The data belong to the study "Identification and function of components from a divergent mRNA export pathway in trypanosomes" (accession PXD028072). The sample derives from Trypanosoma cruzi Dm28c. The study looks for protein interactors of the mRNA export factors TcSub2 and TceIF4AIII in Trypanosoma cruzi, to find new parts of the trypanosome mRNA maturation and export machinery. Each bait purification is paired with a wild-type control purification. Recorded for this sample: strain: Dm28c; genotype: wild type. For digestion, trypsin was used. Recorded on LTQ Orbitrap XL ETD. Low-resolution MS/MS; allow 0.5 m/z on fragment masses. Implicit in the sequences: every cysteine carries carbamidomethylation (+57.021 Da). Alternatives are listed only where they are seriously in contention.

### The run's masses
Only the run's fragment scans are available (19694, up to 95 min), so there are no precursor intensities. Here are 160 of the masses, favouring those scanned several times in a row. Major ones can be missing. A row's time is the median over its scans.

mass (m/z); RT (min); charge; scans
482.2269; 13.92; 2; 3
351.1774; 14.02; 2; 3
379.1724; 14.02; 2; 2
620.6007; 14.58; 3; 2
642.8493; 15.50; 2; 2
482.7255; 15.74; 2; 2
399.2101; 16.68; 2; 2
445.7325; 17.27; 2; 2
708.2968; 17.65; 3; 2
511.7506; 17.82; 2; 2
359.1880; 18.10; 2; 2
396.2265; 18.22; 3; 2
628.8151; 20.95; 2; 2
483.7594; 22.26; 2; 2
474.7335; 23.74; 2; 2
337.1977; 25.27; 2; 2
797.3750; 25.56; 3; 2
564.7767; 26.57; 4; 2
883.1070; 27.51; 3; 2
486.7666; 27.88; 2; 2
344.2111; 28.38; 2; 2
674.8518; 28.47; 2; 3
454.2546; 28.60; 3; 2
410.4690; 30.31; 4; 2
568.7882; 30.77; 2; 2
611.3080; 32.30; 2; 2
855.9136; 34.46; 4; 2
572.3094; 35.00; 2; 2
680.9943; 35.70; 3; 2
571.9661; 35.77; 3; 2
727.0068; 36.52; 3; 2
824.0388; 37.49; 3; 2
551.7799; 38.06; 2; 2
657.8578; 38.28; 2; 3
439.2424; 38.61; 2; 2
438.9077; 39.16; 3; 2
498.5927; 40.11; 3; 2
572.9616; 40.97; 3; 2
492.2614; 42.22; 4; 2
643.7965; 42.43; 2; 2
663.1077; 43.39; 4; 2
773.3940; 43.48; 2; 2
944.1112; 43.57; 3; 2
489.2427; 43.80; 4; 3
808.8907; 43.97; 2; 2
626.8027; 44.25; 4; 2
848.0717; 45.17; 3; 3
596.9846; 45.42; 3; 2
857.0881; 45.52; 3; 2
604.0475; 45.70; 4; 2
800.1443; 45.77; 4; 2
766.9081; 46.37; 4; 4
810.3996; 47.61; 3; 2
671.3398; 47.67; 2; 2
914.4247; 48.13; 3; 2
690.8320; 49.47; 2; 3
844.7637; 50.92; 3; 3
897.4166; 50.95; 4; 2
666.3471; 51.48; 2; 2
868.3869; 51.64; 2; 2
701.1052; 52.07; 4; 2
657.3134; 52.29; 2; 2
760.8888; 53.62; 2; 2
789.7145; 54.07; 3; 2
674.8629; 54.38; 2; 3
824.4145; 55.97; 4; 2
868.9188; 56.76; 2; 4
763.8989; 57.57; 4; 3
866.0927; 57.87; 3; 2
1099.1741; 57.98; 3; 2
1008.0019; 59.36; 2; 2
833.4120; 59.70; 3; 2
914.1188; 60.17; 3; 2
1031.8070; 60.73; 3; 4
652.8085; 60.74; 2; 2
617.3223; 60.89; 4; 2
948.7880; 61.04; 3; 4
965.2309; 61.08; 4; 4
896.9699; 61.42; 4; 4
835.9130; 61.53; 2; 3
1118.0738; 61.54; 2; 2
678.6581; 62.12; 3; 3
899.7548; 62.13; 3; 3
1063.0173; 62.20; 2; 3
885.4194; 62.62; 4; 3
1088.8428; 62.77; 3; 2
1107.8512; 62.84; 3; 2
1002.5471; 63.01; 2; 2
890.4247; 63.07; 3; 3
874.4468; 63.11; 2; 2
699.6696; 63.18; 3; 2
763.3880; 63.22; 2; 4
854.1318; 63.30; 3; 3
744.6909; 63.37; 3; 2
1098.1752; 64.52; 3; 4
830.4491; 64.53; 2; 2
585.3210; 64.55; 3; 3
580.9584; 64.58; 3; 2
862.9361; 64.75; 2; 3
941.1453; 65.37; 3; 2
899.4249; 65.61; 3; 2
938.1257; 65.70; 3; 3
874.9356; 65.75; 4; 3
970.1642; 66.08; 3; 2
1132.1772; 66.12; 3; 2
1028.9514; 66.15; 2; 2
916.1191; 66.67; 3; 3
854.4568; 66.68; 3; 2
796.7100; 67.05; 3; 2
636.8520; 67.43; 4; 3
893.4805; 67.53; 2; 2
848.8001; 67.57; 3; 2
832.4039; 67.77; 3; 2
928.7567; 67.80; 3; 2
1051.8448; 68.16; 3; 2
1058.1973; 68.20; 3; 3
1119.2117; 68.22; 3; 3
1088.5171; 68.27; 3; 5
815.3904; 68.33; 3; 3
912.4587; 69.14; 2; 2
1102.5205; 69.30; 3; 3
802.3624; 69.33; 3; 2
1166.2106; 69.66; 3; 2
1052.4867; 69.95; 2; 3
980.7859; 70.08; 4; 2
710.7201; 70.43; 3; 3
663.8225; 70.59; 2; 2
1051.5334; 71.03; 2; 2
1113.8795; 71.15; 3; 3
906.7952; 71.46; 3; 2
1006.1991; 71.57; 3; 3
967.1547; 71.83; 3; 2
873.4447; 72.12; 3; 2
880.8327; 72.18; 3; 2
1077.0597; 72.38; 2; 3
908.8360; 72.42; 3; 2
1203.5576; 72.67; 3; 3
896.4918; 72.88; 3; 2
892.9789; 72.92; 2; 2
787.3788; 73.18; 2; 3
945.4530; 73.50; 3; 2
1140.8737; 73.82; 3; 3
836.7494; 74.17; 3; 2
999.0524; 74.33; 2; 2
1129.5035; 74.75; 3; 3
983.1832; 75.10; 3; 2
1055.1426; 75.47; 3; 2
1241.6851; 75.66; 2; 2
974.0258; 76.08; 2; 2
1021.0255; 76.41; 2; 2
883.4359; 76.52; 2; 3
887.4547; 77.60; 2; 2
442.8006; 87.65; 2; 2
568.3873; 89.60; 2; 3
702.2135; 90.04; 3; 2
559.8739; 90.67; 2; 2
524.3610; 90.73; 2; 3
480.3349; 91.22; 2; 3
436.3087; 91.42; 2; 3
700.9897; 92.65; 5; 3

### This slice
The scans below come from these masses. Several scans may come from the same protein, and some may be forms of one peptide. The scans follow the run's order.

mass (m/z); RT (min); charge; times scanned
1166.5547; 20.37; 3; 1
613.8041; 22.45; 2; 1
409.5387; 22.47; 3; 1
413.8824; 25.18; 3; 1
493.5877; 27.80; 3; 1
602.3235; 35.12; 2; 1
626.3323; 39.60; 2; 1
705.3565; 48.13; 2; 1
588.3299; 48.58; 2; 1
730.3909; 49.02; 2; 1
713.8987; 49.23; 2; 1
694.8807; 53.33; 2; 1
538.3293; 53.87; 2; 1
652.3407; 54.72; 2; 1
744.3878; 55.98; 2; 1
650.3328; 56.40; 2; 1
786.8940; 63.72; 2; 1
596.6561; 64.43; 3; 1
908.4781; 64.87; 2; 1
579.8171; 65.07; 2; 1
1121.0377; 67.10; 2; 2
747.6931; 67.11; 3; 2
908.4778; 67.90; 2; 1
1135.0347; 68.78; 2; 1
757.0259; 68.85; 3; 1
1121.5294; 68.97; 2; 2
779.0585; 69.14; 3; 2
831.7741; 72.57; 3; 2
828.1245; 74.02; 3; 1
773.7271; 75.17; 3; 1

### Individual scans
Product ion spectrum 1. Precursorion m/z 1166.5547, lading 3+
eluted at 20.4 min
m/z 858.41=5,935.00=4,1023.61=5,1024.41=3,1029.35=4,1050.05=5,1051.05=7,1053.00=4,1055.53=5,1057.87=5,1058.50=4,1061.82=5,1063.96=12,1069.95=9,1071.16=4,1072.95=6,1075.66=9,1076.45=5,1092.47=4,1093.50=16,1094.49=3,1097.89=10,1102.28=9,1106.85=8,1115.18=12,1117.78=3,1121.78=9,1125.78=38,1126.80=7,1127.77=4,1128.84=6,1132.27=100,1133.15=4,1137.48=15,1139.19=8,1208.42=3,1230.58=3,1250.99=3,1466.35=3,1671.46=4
Interpretation: no peptide assigned

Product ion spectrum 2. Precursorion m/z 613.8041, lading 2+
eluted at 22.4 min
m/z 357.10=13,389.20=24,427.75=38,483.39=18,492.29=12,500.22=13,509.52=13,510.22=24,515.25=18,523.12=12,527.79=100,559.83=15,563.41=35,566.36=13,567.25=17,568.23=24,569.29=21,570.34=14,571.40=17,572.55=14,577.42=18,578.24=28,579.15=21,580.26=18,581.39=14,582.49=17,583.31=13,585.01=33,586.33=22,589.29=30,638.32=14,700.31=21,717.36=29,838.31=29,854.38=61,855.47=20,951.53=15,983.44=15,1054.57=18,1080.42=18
Interpretation: TAAEHQAELEK (99%)
From: Band 7 domain-containing protein (TCDM_03041, V5BQ22)
Ion assignments: 527.79 -> y9 2+, 854.38 -> y7, 427.75 -> y7 2+, 563.41 -> y10 2+, 589.29 -> y5, 717.36 -> y6, 838.31 -> b8, 510.22 -> b5, 389.20 -> y3, 700.31 -> y6-NH3, 855.47 -> y7 isotope, 1080.42 -> b10, 1054.57 -> y9, 983.44 -> y8, 951.53 -> b9, 638.32 -> b6, 500.22 -> y4-H2O, 492.29 -> y8 2+ or b5-H2O

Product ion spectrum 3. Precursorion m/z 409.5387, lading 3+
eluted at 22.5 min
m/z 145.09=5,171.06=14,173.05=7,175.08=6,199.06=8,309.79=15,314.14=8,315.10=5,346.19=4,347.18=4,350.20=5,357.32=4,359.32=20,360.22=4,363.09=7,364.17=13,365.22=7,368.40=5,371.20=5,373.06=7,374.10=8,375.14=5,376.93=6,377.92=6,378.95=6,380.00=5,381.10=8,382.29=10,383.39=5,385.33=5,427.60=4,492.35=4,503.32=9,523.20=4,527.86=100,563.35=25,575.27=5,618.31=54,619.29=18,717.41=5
The same neutral mass as scan 2, in a different charge state and at about the same time. Recurring here: scan 2's y6, y9 2+ and y10 2+.
Interpretation: TAAEHQAELEK (99%)
From: Band 7 domain-containing protein (TCDM_03041, V5BQ22)
Ion assignments: 527.86 -> y9 2+, 563.35 -> y10 2+, 359.32 -> y6 2+, 173.05 -> b2, 373.06 -> b4, 371.20 -> y3-H2O, 145.09 -> a2, 717.41 -> y6

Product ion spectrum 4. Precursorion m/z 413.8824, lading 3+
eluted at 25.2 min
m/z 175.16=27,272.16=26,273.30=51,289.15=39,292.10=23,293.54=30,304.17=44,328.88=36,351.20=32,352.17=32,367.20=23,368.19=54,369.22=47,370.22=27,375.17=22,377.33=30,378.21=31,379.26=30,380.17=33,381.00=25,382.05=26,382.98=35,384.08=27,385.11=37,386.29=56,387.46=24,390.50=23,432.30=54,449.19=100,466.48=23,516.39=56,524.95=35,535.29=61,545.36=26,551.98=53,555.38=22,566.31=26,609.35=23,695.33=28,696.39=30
Interpretation: HAVEEELKER (99%)
From: Band 7 domain-containing protein (TCDM_03041, V5BQ22)
Ion assignments: 516.39 -> y8 2+, 432.30 -> y3, 551.98 -> y9 2+, 304.17 -> y2, 695.33 -> b6, 175.16 -> y1, 566.31 -> b5, 545.36 -> y4

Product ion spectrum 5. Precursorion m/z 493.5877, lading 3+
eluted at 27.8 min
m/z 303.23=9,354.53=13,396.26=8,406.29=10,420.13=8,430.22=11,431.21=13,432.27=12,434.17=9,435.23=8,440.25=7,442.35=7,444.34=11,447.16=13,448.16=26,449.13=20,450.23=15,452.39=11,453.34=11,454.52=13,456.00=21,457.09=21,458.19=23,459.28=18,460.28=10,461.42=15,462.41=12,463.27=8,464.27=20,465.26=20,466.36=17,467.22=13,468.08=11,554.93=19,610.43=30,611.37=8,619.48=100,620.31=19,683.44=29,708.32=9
Interpretation: IKEAEAEFEEKR (99%)
From: Band 7 domain-containing protein (TCDM_03041, V5BQ22)
Ion assignments: 619.48 -> y10 2+, 610.43 -> y10-H2O 2+, 683.44 -> y11 2+, 554.93 -> y9 2+, 708.32 -> y5, 303.23 -> y2, 442.35 -> b4

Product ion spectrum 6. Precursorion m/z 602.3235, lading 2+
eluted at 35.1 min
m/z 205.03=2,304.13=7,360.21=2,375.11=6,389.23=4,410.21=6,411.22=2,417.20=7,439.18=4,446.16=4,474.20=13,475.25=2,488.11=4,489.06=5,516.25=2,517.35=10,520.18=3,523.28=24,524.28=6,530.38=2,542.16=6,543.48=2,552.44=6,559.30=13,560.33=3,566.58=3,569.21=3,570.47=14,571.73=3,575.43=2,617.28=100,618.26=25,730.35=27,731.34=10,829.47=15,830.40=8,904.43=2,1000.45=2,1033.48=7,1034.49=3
Interpretation: AVGM[+15.9949]VIPSTQGK (99%)
From: Glyceraldehyde-3-phosphate dehydrogenase, glycosomal (P22513)
Ion assignments: 617.28 -> y6, 730.35 -> y7, 618.26 -> y6 isotope, 829.47 -> y8, 559.30 -> a6, 474.20 -> b5, 731.34 -> y7 isotope, 517.35 -> y10 2+, 830.40 -> y8 isotope, 1033.48 -> y10, 375.11 -> b4, 446.16 -> a5, 569.21 -> b6-H2O, 1034.49 -> y10 isotope, 520.18 -> y5, 475.25 -> b5 isotope, 1000.45 -> b10

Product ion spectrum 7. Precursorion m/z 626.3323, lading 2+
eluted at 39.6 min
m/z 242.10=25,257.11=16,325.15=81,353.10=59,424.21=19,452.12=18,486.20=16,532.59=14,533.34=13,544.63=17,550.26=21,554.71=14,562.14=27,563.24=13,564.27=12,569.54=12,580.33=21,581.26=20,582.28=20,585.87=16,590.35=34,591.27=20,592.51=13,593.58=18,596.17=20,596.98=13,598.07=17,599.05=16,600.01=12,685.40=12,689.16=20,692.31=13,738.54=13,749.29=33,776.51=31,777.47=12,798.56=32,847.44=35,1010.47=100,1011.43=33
Interpretation: LQYASVNVETK (90%)
From: Band 7 domain-containing protein (TCDM_03041, V5BQ22)
Ion assignments: 1010.47 -> y9, 847.44 -> y8, 590.35 -> y5, 1011.43 -> y9 isotope, 776.51 -> y7, 242.10 -> b2, 424.21 -> y8 2+, 777.47 -> y7 isotope

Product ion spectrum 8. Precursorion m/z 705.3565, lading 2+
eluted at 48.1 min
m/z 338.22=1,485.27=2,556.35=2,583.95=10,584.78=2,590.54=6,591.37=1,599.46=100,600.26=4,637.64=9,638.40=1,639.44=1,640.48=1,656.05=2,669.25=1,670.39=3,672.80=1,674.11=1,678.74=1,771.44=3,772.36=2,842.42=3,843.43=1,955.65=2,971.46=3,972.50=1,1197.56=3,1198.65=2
Interpretation: VLPEEATNAFYR (99%)
From: Band 7 domain-containing protein (TCDM_03041, V5BQ22)
Ion assignments: 599.46 -> y10 2+, 590.54 -> y10-H2O 2+, 1197.56 -> y10, 670.39 -> y5, 971.46 -> y8, 842.42 -> y7, 771.44 -> y6, 485.27 -> y3, 1198.65 -> y10 isotope, 556.35 -> y4, 772.36 -> y6 isotope, 338.22 -> y2, 972.50 -> y8 isotope, 843.43 -> y7 isotope

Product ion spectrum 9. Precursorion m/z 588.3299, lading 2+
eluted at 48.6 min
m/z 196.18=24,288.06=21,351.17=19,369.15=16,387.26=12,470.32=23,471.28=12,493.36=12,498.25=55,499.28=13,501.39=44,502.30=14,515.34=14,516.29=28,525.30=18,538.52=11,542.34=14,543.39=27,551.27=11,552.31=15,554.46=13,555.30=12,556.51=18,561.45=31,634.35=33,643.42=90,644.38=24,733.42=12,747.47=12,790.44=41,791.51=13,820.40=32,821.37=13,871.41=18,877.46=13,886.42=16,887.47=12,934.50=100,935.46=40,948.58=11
Interpretation: QIGSFAANVIR (99%)
From: Band 7 domain-containing protein (TCDM_03041, V5BQ22)
Ion assignments: 934.50 -> y9, 643.42 -> y6, 501.39 -> y4, 790.44 -> y7, 935.46 -> y9 isotope, 516.29 -> b5-NH3, 644.38 -> y6 isotope, 288.06 -> y2, 871.41 -> b9-NH3, 369.15 -> b4-NH3, 502.30 -> y4 isotope, 515.34 -> b5-H2O or y10-H2O 2+, 791.51 -> y7 isotope, 877.46 -> y8, 387.26 -> y3

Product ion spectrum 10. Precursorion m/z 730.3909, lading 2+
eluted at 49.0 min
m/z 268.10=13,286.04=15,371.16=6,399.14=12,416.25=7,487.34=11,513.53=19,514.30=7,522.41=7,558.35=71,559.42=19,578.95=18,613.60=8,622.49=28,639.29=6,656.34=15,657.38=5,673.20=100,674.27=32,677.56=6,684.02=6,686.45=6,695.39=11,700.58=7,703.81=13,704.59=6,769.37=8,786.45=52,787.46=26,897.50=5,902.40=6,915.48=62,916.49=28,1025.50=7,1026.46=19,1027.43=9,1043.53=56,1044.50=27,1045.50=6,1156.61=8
Interpretation: DTSIQEIDAALKR (99%)
From: Glyceraldehyde-3-phosphate dehydrogenase, glycosomal (P22513)
Ion assignments: 673.20 -> y6 or y12 2+, 558.35 -> y5, 915.48 -> y8, 1043.53 -> y9, 786.45 -> y7, 622.49 -> y11 2+, 916.49 -> y8 isotope, 1044.50 -> b10, 787.46 -> y7 isotope, 1026.46 -> b10-H2O, 559.42 -> y5 isotope, 578.95 -> y10 2+, 286.04 -> b3-H2O, 656.34 -> y6-NH3 or b6-H2O, 399.14 -> b4-H2O, 487.34 -> y4, 769.37 -> b7-H2O, 1156.61 -> y10, 522.41 -> y9 2+, 1025.50 -> y9-H2O, 416.25 -> y3, 902.40 -> b8, 1045.50 -> b10 isotope, 897.50 -> y8-H2O

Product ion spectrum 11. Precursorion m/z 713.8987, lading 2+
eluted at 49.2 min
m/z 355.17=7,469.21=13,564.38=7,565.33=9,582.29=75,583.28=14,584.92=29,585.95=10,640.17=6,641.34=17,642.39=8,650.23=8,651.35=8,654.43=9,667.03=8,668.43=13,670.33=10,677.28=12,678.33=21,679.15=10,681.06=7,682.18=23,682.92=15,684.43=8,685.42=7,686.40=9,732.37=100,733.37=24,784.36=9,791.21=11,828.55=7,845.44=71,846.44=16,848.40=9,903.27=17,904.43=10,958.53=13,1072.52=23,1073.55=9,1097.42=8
Interpretation: [+42.0106]-AAAVNIIPSTTGAAK (25%); other (75%)
From: Glyceraldehyde-3-phosphate dehydrogenase, glycosomal (P22513), if the peptide is right
Ion assignments: 732.37 -> y8, 582.29 -> b6, 845.44 -> y9, 733.37 -> y8 isotope, 1072.52 -> y11, 678.33 -> b7-NH3, 846.44 -> y9 isotope, 583.28 -> b6 isotope, 469.21 -> b5, 958.53 -> y10, 677.28 -> b7-H2O, 679.15 -> b7-NH3 isotope, 565.33 -> b6-NH3, 1073.55 -> y11 isotope, 828.55 -> y9-NH3, 564.38 -> b6-H2O, 355.17 -> b4

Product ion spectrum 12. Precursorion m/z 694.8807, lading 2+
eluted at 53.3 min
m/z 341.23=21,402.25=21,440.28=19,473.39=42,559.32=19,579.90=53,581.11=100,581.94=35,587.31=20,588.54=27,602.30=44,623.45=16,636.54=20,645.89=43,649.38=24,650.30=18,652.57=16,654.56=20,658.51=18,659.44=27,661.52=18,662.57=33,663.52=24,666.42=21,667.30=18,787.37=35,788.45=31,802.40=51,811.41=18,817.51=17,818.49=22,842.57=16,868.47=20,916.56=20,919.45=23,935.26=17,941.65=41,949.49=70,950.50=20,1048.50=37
Interpretation: VLQVFEAEANIR (99%)
From: BILBO1 N-terminal domain-containing protein (TCDM_01103, V5BQB2)
Ion assignments: 949.49 -> y8, 802.40 -> y7, 602.30 -> y5, 473.39 -> y4, 1048.50 -> y9, 787.37 -> b7, 341.23 -> b3, 402.25 -> y3, 587.31 -> b5, 950.50 -> y8 isotope, 916.56 -> b8, 559.32 -> a5, 440.28 -> b4

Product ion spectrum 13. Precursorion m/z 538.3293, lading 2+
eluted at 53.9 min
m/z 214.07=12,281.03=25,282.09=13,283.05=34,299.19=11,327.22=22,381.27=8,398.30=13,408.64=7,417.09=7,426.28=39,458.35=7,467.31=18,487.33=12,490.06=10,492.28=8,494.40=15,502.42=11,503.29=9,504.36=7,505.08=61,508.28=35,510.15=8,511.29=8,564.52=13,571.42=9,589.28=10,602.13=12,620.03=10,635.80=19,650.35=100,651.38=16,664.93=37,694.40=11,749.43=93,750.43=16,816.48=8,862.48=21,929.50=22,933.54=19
Interpretation: AAALVYNLIK (99%)
From: Choline/carnitine O-acyltransferase (TCDM_09869, V5D4R1)
Ion assignments: 650.35 -> y5, 749.43 -> y6, 426.28 -> b5, 929.50 -> b9, 327.22 -> b4, 862.48 -> y7, 933.54 -> y8, 467.31 -> y8 2+, 651.38 -> y5 isotope, 750.43 -> y6 isotope, 487.33 -> y4, 214.07 -> b3, 299.19 -> a4, 589.28 -> b6, 816.48 -> b8

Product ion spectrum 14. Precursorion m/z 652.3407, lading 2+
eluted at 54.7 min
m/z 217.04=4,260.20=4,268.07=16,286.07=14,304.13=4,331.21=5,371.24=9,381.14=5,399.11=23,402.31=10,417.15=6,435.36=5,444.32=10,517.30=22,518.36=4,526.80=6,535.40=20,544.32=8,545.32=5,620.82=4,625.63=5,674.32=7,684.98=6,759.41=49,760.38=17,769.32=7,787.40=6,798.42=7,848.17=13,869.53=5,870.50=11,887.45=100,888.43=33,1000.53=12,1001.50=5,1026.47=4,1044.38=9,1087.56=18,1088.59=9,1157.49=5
Relative to scan 10, the neutral mass is about 156.10 Da lighter. The peaks in common include scan 10's b10. Moved by the same mass: scan 10's y3 to 260.20 (y2 here), y4 to 331.21 (y3 here), y5 to 402.31 (y4 here), y8 to 759.41 (y7 here), y9 to 887.45 (y8 here).
Interpretation: DTSIQEIDAALK (99%)
From: Glyceraldehyde-3-phosphate dehydrogenase, glycosomal (P22513)
Ion assignments: 887.45 -> y8, 759.41 -> y7, 888.43 -> y8 isotope, 399.11 -> b4-H2O, 517.30 -> y5, 535.40 -> y10-H2O 2+, 1087.56 -> y10, 760.38 -> y7 isotope, 286.07 -> b3-H2O, 1000.53 -> y9, 870.50 -> y8-NH3, 444.32 -> y8 2+, 402.31 -> y4, 1044.38 -> b10, 1088.59 -> y10 isotope, 371.24 -> y7-H2O 2+, 544.32 -> y10 2+, 769.32 -> b7-H2O, 674.32 -> b6, 417.15 -> b4, 787.40 -> b7, 1157.49 -> b11, 435.36 -> y8-H2O 2+, 869.53 -> y8-H2O, 1001.50 -> y9 isotope, 331.21 -> y3, 217.04 -> b2, 304.13 -> b3, 1026.47 -> b10-H2O, 518.36 -> y5 isotope, 260.20 -> y2

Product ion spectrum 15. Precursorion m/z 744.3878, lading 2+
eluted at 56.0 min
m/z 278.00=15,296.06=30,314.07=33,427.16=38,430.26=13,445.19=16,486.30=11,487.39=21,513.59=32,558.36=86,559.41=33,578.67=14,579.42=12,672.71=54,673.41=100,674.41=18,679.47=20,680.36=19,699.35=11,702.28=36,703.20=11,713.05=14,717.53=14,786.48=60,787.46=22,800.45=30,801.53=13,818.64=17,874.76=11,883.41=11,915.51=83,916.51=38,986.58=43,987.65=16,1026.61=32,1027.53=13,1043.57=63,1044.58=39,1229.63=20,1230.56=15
Compared with scan 10, this peptide measures about 27.99 Da heavier. Shared peaks include scan 10's y4, y5, y7, y8 and y9.
Interpretation: [+27.9949]-DTSIQEIDAALKR (75%); DTS[+27.9949]IQEIDAALKR (5%); other (20%)
The doubt is over which residue is modified.
From: Glyceraldehyde-3-phosphate dehydrogenase, glycosomal (P22513), if the peptide is right
Ion assignments (top candidate): 673.41 -> y6, 558.36 -> y5, 915.51 -> y8, 1043.57 -> y9, 786.48 -> y7, 1044.58 -> y9 isotope, 916.51 -> y8 isotope, 427.16 -> b4-H2O, 702.28 -> b6, 314.07 -> b3-H2O, 559.41 -> y5 isotope, 787.46 -> y7 isotope, 487.39 -> y4, 674.41 -> y6 isotope, 445.19 -> b4, 703.20 -> b6 isotope

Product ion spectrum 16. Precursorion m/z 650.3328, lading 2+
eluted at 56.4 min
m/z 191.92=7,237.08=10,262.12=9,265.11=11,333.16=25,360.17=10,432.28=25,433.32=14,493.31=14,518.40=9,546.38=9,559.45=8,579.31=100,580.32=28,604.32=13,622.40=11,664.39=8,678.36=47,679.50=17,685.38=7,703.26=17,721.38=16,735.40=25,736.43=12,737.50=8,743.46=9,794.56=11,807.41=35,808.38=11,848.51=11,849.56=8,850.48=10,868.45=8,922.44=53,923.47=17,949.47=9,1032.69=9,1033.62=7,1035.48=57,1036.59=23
Interpretation: YTLDEVFVASR (99%)
From: Band 7 domain-containing protein (TCDM_03041, V5BQ22)
Ion assignments: 579.31 -> y5, 1035.48 -> y9, 922.44 -> y8, 678.36 -> y6, 807.41 -> y7, 580.32 -> y5 isotope, 333.16 -> y3, 432.28 -> y4, 1036.59 -> y9 isotope, 923.47 -> y8 isotope, 703.26 -> b6-H2O, 679.50 -> y6 isotope, 721.38 -> b6, 493.31 -> b4, 604.32 -> b5-H2O, 265.11 -> b2, 622.40 -> b5, 808.38 -> y7 isotope, 850.48 -> b7-H2O, 237.08 -> a2, 360.17 -> b3-H2O, 518.40 -> y9 2+, 949.47 -> b8-H2O, 262.12 -> y2, 868.45 -> b7

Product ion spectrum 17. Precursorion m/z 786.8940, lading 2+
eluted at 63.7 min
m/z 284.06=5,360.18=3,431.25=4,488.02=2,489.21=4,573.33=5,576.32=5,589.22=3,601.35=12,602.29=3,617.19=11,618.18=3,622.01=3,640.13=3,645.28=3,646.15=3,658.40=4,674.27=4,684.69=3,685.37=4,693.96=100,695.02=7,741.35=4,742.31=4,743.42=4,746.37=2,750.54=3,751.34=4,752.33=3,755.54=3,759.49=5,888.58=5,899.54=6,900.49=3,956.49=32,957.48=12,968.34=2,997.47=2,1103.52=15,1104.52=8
Interpretation: GEPWFGLPLSEANR (99%)
From: Putative Sphingosine N-acyltransferase (C4B63_161g31, A0A2V2UMH4)
Ion assignments: 693.96 -> y12 2+, 956.49 -> y9, 1103.52 -> y10, 957.48 -> y9 isotope, 617.19 -> b5, 1104.52 -> y10 isotope, 899.54 -> y8, 576.32 -> y5, 284.06 -> b3, 674.27 -> b6, 489.21 -> y4, 645.28 -> y11 2+, 589.22 -> a5, 618.18 -> b5 isotope, 900.49 -> y8 isotope, 360.18 -> y3, 997.47 -> b9

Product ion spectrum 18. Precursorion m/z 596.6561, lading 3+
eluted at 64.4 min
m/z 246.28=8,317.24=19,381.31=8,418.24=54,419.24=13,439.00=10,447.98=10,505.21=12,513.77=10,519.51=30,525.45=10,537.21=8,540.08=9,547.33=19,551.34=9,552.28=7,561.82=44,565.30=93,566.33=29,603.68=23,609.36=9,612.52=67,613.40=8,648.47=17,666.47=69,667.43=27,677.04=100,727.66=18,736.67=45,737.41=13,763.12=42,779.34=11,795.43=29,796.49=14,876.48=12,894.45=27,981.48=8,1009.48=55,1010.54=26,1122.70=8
Interpretation: VPTPDVSVVDLTFTAAR (99%)
From: Glyceraldehyde-3-phosphate dehydrogenase, glycosomal (P22513)
Ion assignments: 677.04 -> b13-H2O 2+, 565.30 -> y5, 666.47 -> y6, 612.52 -> b12 2+, 1009.48 -> b10, 418.24 -> y4, 736.67 -> b14 2+, 561.82 -> b11 2+, 763.12 -> b15-H2O 2+, 795.43 -> b8, 566.33 -> y5 isotope, 667.43 -> y6 isotope, 894.45 -> y8 or b9, 1010.54 -> b10 isotope, 317.24 -> y3, 727.66 -> b14-H2O 2+, 419.24 -> y4 isotope, 876.48 -> b9-H2O or y8-H2O, 505.21 -> b10 2+, 779.34 -> y7, 447.98 -> y8 2+ or b9 2+, 609.36 -> b6, 246.28 -> y2, 1122.70 -> b11

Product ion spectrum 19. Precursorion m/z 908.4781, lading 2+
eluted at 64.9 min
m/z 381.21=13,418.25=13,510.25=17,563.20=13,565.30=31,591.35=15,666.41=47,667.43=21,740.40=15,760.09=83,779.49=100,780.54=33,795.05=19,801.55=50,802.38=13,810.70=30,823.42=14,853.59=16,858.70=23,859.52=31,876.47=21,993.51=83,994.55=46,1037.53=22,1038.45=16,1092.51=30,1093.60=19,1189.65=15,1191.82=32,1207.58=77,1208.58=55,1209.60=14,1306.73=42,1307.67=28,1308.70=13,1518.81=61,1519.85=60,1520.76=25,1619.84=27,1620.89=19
Compared with scan 18, this peptide measures about 28.00 Da heavier. The peaks in common include that scan's y4, y5, y6 and y7. Moved by the same mass: scan 18's b8 to 823.42, b10 to 1037.53.
Interpretation: VPTPDVS[+27.9949]VVDLTFTAAR (90%)
From: Glyceraldehyde-3-phosphate dehydrogenase, glycosomal (P22513)
Ion assignments: 779.49 -> y7, 993.51 -> y9, 760.09 -> y14 2+, 1207.58 -> y11, 1518.81 -> y14, 1519.85 -> y14 isotope, 1208.58 -> y11 isotope, 801.55 -> y15-H2O 2+, 666.41 -> y6, 994.55 -> y9 isotope, 1306.73 -> y12, 780.54 -> y7 isotope, 565.30 -> y5, 1092.51 -> y10, 810.70 -> y15 2+, 1307.67 -> y12 isotope, 1619.84 -> y15, 1037.53 -> b10, 667.43 -> y6 isotope, 876.47 -> y8-H2O, 1093.60 -> y10 isotope, 1620.89 -> y15 isotope, 510.25 -> b5, 1038.45 -> b10 isotope, 1189.65 -> y11-H2O, 591.35 -> b6-H2O, 823.42 -> b8, 418.25 -> y4

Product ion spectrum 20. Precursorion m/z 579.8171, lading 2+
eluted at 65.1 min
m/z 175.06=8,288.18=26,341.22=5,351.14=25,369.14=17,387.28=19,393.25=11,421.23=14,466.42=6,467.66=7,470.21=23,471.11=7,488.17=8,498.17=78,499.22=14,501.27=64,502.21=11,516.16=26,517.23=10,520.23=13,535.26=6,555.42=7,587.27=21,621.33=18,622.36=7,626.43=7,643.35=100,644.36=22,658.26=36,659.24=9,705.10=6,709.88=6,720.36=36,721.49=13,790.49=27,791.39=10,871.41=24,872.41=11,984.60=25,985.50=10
Compared with scan 9, this peptide measures about 17.03 Da lighter. Recurring here: scan 9's y2, y3, y4, y6 and y7.
Interpretation: [-17.0265]-QIGSFAANVIR (99%)
From: Band 7 domain-containing protein (TCDM_03041, V5BQ22)
Ion assignments: 643.35 -> y6, 498.17 -> b5-H2O, 501.27 -> y4, 658.26 -> b7, 790.49 -> y7, 288.18 -> y2, 516.16 -> b5, 984.60 -> b10, 351.14 -> b4-H2O, 871.41 -> b9, 644.36 -> y6 isotope, 587.27 -> b6, 387.28 -> y3, 369.14 -> b4, 872.41 -> b9 isotope, 502.21 -> y4 isotope, 985.50 -> b10 isotope, 791.39 -> y7 isotope, 517.23 -> b5 isotope, 659.24 -> b7 isotope, 175.06 -> y1, 467.66 -> y9 2+, 626.43 -> y6-NH3, 555.42 -> y5-NH3, 341.22 -> a4

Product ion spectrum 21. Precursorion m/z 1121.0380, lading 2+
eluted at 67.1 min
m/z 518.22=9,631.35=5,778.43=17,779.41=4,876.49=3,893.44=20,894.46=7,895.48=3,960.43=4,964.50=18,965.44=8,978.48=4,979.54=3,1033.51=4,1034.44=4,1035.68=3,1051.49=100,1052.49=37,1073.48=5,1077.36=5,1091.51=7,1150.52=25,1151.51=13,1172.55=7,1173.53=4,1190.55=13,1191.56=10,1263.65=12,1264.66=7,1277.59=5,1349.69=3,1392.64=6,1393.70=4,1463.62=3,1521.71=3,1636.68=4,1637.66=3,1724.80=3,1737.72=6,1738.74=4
Interpretation: GILGYTDEELVSADFINDNR (99%)
From: Glyceraldehyde-3-phosphate dehydrogenase, glycosomal (P22513)
Ion assignments: 1051.49 -> y9, 1052.49 -> y9 isotope, 1150.52 -> y10, 893.44 -> y7, 964.50 -> y8, 778.43 -> y6, 1151.51 -> y10 isotope, 1190.55 -> b11, 1263.65 -> y11, 1191.56 -> b11 isotope, 518.22 -> y4, 965.44 -> y8 isotope, 894.46 -> y7 isotope, 1264.66 -> y11 isotope, 1172.55 -> b11-H2O, 1091.51 -> b10, 1392.64 -> y12, 1737.72 -> y15, 1277.59 -> b12, 1073.48 -> b10-H2O, 631.35 -> y5, 1173.53 -> b11-H2O isotope, 1636.68 -> y14, 1034.44 -> y9-NH3, 960.43 -> b9-H2O, 1738.74 -> y15 isotope, 1393.70 -> y12 isotope, 779.41 -> y6 isotope, 1033.51 -> y9-H2O, 978.48 -> b9, 1637.66 -> y14 isotope, 876.49 -> y7-NH3, 1463.62 -> b14, 1521.71 -> y13

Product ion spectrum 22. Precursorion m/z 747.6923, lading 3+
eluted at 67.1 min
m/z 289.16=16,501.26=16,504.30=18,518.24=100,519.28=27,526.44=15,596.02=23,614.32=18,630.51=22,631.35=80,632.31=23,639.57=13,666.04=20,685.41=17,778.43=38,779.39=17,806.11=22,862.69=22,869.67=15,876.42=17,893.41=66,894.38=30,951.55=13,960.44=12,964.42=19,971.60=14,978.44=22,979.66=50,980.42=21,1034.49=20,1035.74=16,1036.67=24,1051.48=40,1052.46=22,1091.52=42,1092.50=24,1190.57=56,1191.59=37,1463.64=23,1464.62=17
The same neutral mass as scan 21, at another charge and at about the same time. The peaks in common include scan 21's b11, b14, y4, y5, y6, y7, y8 and y9.
Interpretation: GILGYTDEELVSADFINDNR (99%)
From: Glyceraldehyde-3-phosphate dehydrogenase, glycosomal (P22513)
Ion assignments: 518.24 -> y4, 631.35 -> y5, 893.41 -> y7, 1190.57 -> b11, 979.66 -> y17 2+, 1091.52 -> b10, 1051.48 -> y9, 778.43 -> y6, 1191.59 -> b11 isotope, 894.38 -> y7 isotope, 519.28 -> y4 isotope, 1463.64 -> b14, 596.02 -> b11 2+, 1052.46 -> y9 isotope, 978.44 -> b9, 862.69 -> b16 2+, 806.11 -> b15 2+, 630.51 -> b12-H2O 2+, 666.04 -> b13-H2O 2+, 964.42 -> y8, 504.30 -> b5, 614.32 -> y5-NH3, 1464.62 -> b14 isotope, 876.42 -> y7-NH3, 779.39 -> y6 isotope, 501.26 -> y4-NH3, 289.16 -> y2, 526.44 -> y9 2+, 869.67 -> y15 2+, 639.57 -> b12 2+, 960.44 -> b9-H2O

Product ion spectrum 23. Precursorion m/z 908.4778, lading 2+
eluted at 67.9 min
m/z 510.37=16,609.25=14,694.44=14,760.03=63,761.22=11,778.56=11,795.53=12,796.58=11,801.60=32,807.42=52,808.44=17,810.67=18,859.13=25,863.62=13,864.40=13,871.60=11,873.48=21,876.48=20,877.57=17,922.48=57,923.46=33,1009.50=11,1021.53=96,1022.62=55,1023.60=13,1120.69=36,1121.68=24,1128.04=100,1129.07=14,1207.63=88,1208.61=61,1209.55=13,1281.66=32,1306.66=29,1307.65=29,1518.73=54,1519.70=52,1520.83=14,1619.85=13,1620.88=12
Interpretation: VPTPDVSVVDLT[+27.9949]FTAAR (45%); VPTPDVSVVDLTFT[+27.9949]AAR (45%); other (10%)
The doubt is over which residue is modified.
From: Glyceraldehyde-3-phosphate dehydrogenase, glycosomal (P22513)
Ion assignments (top candidate): 1021.53 -> y9, 1207.63 -> y11, 760.03 -> y14 2+, 1208.61 -> y11 isotope, 922.48 -> y8, 1022.62 -> y9 isotope, 1518.73 -> y14, 807.42 -> y7, 1519.70 -> y14 isotope, 1120.69 -> y10, 923.46 -> y8 isotope, 801.60 -> y15-H2O 2+, 1307.65 -> y12 isotope, 1306.66 -> y12, 859.13 -> y16 2+, 1121.68 -> y10 isotope, 876.48 -> b9-H2O, 810.67 -> y15 2+, 808.44 -> y7 isotope, 510.37 -> b5, 609.25 -> b6, 694.44 -> y6, 1619.85 -> y15, 795.53 -> b8, 1620.88 -> y15 isotope, 1009.50 -> b10

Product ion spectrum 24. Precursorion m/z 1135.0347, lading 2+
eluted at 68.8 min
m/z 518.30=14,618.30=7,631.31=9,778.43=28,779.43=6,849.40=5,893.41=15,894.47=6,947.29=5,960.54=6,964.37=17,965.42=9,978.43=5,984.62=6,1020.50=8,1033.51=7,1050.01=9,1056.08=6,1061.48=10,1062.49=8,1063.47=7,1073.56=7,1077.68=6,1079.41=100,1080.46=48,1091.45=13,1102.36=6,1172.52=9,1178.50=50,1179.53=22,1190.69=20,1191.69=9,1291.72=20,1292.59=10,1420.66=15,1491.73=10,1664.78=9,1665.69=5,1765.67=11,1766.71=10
Relative to scan 21, the neutral mass is about 27.99 Da heavier. The peaks in common include that scan's b9, b10, b11, y4, y5, y6, y7 and y8. Shifted by that mass: scan 21's b14 to 1491.73, y9 to 1079.41, y10 to 1178.50, y11 to 1291.72, y12 to 1420.66.
Interpretation: GILGYTDEELVS[+27.9949]ADFINDNR (90%)
From: Glyceraldehyde-3-phosphate dehydrogenase, glycosomal (P22513)
Ion assignments: 1079.41 -> y9, 1178.50 -> y10, 1080.46 -> y9 isotope, 778.43 -> y6, 1179.53 -> y10 isotope, 1190.69 -> b11, 1291.72 -> y11, 964.37 -> y8, 1420.66 -> y12, 893.41 -> y7, 518.30 -> y4, 1091.45 -> b10, 1765.67 -> y15, 1292.59 -> y11 isotope, 1766.71 -> y15 isotope, 1491.73 -> b14, 1061.48 -> y9-H2O, 1664.78 -> y14, 1172.52 -> b11-H2O, 1050.01 -> y18 2+, 631.31 -> y5, 965.42 -> y8 isotope, 1191.69 -> b11 isotope, 1073.56 -> b10-H2O, 894.47 -> y7 isotope, 960.54 -> b9-H2O, 984.62 -> y17-H2O 2+, 779.43 -> y6 isotope, 978.43 -> b9, 849.40 -> b8, 1665.69 -> y14 isotope, 947.29 -> y8-NH3

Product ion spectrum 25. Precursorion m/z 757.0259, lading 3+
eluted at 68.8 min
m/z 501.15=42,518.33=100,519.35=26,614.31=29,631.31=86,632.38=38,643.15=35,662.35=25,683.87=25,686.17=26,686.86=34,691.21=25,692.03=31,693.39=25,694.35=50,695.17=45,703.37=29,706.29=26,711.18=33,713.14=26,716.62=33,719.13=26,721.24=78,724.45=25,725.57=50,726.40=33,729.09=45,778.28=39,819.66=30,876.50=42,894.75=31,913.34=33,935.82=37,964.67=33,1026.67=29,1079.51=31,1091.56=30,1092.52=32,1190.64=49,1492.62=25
Interpretation: GILGYTDEELVS[+27.9949]ADFINDNR (40%); other (60%)
From: Glyceraldehyde-3-phosphate dehydrogenase, glycosomal (P22513), if the peptide is right
Ion assignments: 518.33 -> y4, 631.31 -> y5, 1190.64 -> b11, 876.50 -> b16 2+, 778.28 -> y6, 632.38 -> y5 isotope, 711.18 -> y12 2+, 964.67 -> y8, 1079.51 -> y9, 1091.56 -> b10, 703.37 -> b7-NH3, 614.31 -> y5-NH3, 519.35 -> y4 isotope

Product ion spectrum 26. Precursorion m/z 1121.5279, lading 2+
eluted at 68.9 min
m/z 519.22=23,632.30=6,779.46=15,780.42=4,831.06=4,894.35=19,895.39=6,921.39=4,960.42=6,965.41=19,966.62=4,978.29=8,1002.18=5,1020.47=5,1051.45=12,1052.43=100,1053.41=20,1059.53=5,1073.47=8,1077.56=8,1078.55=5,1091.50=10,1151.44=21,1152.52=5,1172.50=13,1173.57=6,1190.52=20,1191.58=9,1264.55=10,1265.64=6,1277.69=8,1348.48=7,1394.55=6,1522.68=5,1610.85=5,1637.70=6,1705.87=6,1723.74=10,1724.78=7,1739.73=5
Relative to scan 21, the neutral mass is about 0.98 Da heavier. Shared peaks include scan 21's b9, b10, b11 and b12.
Interpretation: GILGYTDEELVSADFINDN[+0.9840]R (65%); GILGYTDEELVSADFIN[+0.9840]DNR (35%)
The doubt is over which residue is modified.
From: Glyceraldehyde-3-phosphate dehydrogenase, glycosomal (P22513)
Ion assignments (top candidate): 1052.43 -> y9, 519.22 -> y4, 1151.44 -> y10, 1053.41 -> y9 isotope, 1190.52 -> b11, 894.35 -> y7, 965.41 -> y8, 779.46 -> y6, 1172.50 -> b11-H2O, 1723.74 -> b16, 1264.55 -> y11, 1091.50 -> b10, 1191.58 -> b11 isotope, 978.29 -> b9, 1277.69 -> b12, 1073.47 -> b10-H2O, 1348.48 -> b13, 1724.78 -> b16 isotope, 1705.87 -> b16-H2O, 895.39 -> y7 isotope, 1637.70 -> y14, 960.42 -> b9-H2O, 632.30 -> y5, 1265.64 -> y11 isotope, 1610.85 -> b15, 1152.52 -> y10 isotope, 1522.68 -> y13, 780.42 -> y6 isotope

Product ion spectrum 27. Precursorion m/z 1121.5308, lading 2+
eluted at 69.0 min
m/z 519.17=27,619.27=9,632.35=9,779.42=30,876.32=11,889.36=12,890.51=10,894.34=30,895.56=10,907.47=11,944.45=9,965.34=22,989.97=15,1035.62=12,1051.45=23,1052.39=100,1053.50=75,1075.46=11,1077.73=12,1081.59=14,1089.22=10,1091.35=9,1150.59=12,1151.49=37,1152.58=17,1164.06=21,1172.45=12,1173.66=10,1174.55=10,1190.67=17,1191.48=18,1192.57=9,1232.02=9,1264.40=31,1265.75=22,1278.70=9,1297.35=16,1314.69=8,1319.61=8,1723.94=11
Against scan 24, the neutral mass is about 27.01 Da lighter. Recurring here: that scan's b10 and b11. Shifted by that mass: that scan's y9 to 1052.39, y10 to 1151.49, y11 to 1264.40.
Interpretation: GILGYTDEELVSADFINDN[+0.9840]R (50%); GILGYTDEELVSADFIN[+0.9840]DNR (35%)
The doubt is over which residue is modified.
From: Glyceraldehyde-3-phosphate dehydrogenase, glycosomal (P22513)
Ion assignments (top candidate): 1052.39 -> y9, 1053.50 -> y9 isotope, 1151.49 -> y10, 1264.40 -> y11, 779.42 -> y6, 894.34 -> y7, 519.17 -> y4, 965.34 -> y8, 1152.58 -> y10 isotope, 1190.67 -> b11, 1172.45 -> b11-H2O, 1723.94 -> b16, 876.32 -> y7-H2O, 632.35 -> y5, 1091.35 -> b10

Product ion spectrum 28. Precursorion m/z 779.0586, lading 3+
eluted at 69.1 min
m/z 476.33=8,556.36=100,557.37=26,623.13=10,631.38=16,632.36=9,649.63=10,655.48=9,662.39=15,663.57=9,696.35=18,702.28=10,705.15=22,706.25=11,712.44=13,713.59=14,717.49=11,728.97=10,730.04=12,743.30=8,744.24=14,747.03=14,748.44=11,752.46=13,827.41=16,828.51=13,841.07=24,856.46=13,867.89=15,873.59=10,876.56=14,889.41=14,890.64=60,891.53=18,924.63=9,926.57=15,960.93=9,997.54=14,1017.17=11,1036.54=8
Interpretation: AIM[+15.9949]EGLQSSIESFVDGVPGVGAR (90%)
From: Band 7 domain-containing protein (TCDM_03041, V5BQ22)
Ion assignments: 556.36 -> y6, 890.64 -> b17 2+, 557.37 -> y6 isotope, 841.07 -> b16 2+, 827.41 -> y9, 631.38 -> b6, 926.57 -> y10, 712.44 -> y8, 1017.17 -> b20 2+, 655.48 -> y7, 1036.54 -> b21-H2O 2+

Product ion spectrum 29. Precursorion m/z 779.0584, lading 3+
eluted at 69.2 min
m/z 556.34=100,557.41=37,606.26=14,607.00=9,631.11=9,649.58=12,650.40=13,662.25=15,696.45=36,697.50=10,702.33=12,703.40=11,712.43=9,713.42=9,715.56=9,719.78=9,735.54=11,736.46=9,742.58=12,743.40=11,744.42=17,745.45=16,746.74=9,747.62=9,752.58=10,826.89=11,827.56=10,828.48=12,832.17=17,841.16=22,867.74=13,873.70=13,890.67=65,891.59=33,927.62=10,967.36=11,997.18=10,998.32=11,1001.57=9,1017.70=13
The same precursor as scan 28 and at about the same time. Shared peaks include scan 28's b16 2+, b17 2+, y6, y8 and y9.
Interpretation: AIM[+15.9949]EGLQSSIESFVDGVPGVGAR (90%)
From: Band 7 domain-containing protein (TCDM_03041, V5BQ22)
Ion assignments: 556.34 -> y6, 890.67 -> b17 2+, 557.41 -> y6 isotope, 696.45 -> b13-H2O 2+, 841.16 -> b16 2+, 828.48 -> b8-H2O, 827.56 -> y9, 712.43 -> y8

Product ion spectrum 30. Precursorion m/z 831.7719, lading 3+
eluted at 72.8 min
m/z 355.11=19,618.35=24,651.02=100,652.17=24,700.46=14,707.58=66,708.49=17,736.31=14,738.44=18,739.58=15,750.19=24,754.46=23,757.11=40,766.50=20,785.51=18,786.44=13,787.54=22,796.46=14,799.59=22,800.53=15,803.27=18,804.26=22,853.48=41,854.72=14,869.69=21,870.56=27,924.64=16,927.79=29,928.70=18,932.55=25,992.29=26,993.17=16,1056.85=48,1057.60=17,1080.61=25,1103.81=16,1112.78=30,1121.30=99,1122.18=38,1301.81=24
Interpretation: none found

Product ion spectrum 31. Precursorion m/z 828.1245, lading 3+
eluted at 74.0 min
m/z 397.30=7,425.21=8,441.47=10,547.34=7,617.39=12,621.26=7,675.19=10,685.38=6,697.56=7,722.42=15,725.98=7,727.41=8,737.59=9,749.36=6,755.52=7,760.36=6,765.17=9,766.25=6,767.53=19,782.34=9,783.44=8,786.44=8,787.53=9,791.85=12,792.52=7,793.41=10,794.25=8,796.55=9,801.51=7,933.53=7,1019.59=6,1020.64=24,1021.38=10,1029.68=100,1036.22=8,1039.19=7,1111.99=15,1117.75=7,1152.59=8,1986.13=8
Interpretation: VVLLPPSGGQSVLTDLLATQMTNK (90%)
From: Band 7 domain-containing protein (TCDM_03041, V5BQ22)
Ion assignments: 1029.68 -> y20 2+, 1020.64 -> y20-H2O 2+, 1111.99 -> b22 2+, 722.42 -> y6, 675.19 -> b14 2+ or y12 2+, 793.41 -> y7, 425.21 -> b4, 792.52 -> a9, 621.26 -> y5, 1019.59 -> y9

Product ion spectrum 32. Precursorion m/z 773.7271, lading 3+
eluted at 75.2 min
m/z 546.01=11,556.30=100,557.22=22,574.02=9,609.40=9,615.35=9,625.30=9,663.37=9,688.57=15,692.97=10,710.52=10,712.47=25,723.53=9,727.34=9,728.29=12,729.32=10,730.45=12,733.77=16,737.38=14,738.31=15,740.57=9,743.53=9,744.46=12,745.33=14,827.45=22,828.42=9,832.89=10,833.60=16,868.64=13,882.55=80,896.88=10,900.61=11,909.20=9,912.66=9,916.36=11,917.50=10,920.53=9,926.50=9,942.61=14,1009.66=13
Relative to scan 29, this peptide measures about 15.99 Da lighter. Shared peaks include that scan's y6, y8 and y9. Shifted by that mass, divided by the ion's charge: scan 29's b16 2+ to 832.89, b17 2+ to 882.55.
Interpretation: AIMEGLQSSIESFVDGVPGVGAR (90%)
From: Band 7 domain-containing protein (TCDM_03041, V5BQ22)
Ion assignments: 556.30 -> y6, 882.55 -> b17 2+, 712.47 -> y8, 557.22 -> y6 isotope, 827.45 -> y9, 745.33 -> y15 2+, 832.89 -> b16 2+, 743.53 -> b7, 926.50 -> y10, 828.42 -> y9 isotope, 615.35 -> b6

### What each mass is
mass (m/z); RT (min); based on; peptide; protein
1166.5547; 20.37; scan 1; unlabelled; -
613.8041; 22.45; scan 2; TAAEHQAELEK; Band 7 domain-containing protein (V5BQ22)
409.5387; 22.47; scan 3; TAAEHQAELEK; Band 7 domain-containing protein (V5BQ22)
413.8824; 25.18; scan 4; HAVEEELKER; Band 7 domain-containing protein (V5BQ22)
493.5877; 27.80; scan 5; IKEAEAEFEEKR; Band 7 domain-containing protein (V5BQ22)
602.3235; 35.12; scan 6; AVGM[+15.9949]VIPSTQGK; Glyceraldehyde-3-phosphate dehydrogenase, glycosomal (P22513)
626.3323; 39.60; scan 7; LQYASVNVETK; Band 7 domain-containing protein (V5BQ22)
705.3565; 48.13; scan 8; VLPEEATNAFYR; Band 7 domain-containing protein (V5BQ22)
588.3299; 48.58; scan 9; QIGSFAANVIR; Band 7 domain-containing protein (V5BQ22)
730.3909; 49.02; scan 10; DTSIQEIDAALKR; Glyceraldehyde-3-phosphate dehydrogenase, glycosomal (P22513)
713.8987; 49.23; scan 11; [+42.0106]-AAAVNIIPSTTGAAK (only a guess); Glyceraldehyde-3-phosphate dehydrogenase, glycosomal (P22513), if the peptide is right
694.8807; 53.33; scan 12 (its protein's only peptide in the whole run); VLQVFEAEANIR; BILBO1 N-terminal domain-containing protein (V5BQB2) (rests on one peptide)
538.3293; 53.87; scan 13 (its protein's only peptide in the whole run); AAALVYNLIK; Choline/carnitine O-acyltransferase (V5D4R1) (rests on one peptide)
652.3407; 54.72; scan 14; DTSIQEIDAALK; Glyceraldehyde-3-phosphate dehydrogenase, glycosomal (P22513)
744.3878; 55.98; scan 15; [+27.9949]-DTSIQEIDAALKR (uncertain); Glyceraldehyde-3-phosphate dehydrogenase, glycosomal (P22513), if the peptide is right
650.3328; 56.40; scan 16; YTLDEVFVASR; Band 7 domain-containing protein (V5BQ22)
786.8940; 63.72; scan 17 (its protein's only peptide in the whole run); GEPWFGLPLSEANR; Putative Sphingosine N-acyltransferase (A0A2V2UMH4) (rests on one peptide)
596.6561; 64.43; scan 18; VPTPDVSVVDLTFTAAR; Glyceraldehyde-3-phosphate dehydrogenase, glycosomal (P22513)
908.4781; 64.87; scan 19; VPTPDVS[+27.9949]VVDLTFTAAR; Glyceraldehyde-3-phosphate dehydrogenase, glycosomal (P22513)
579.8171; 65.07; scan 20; [-17.0265]-QIGSFAANVIR; Band 7 domain-containing protein (V5BQ22)
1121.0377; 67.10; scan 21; GILGYTDEELVSADFINDNR; Glyceraldehyde-3-phosphate dehydrogenase, glycosomal (P22513)
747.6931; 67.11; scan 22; GILGYTDEELVSADFINDNR; Glyceraldehyde-3-phosphate dehydrogenase, glycosomal (P22513)
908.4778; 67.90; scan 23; VPTPDVSVVDLT[+27.9949]FTAAR (site uncertain); Glyceraldehyde-3-phosphate dehydrogenase, glycosomal (P22513)
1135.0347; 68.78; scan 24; GILGYTDEELVS[+27.9949]ADFINDNR; Glyceraldehyde-3-phosphate dehydrogenase, glycosomal (P22513)
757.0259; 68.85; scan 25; GILGYTDEELVS[+27.9949]ADFINDNR (only a guess); Glyceraldehyde-3-phosphate dehydrogenase, glycosomal (P22513), if the peptide is right
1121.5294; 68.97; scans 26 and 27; GILGYTDEELVSADFINDN[+0.9840]R (site uncertain); Glyceraldehyde-3-phosphate dehydrogenase, glycosomal (P22513)
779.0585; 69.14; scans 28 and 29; AIM[+15.9949]EGLQSSIESFVDGVPGVGAR; Band 7 domain-containing protein (V5BQ22)
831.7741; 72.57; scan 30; unlabelled; -
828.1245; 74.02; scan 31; VVLLPPSGGQSVLTDLLATQMTNK; Band 7 domain-containing protein (V5BQ22)
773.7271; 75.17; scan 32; AIMEGLQSSIESFVDGVPGVGAR; Band 7 domain-containing protein (V5BQ22)

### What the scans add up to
- Scans 2, 3, 4, 5, 7, 8, 9, 16, 20, 28, 29, 31 and 32: 9 peptides of Band 7 domain-containing protein (TCDM_03041, V5BQ22). These scans cover residues 47-57, 74-85, 92-102, 108-118, 122-131, 168-178, 182-193, 205-227 and 253-276 of its 279 residues.
- Scans 6, 10, 14, 18, 19, 21, 22, 23, 24, 26 and 27: 5 peptides of Glyceraldehyde-3-phosphate dehydrogenase, glycosomal (P22513). These scans cover residues 231-242, 250-279 and 287-306 of its 359 residues. Scans 11, 15 and 25 may belong here too.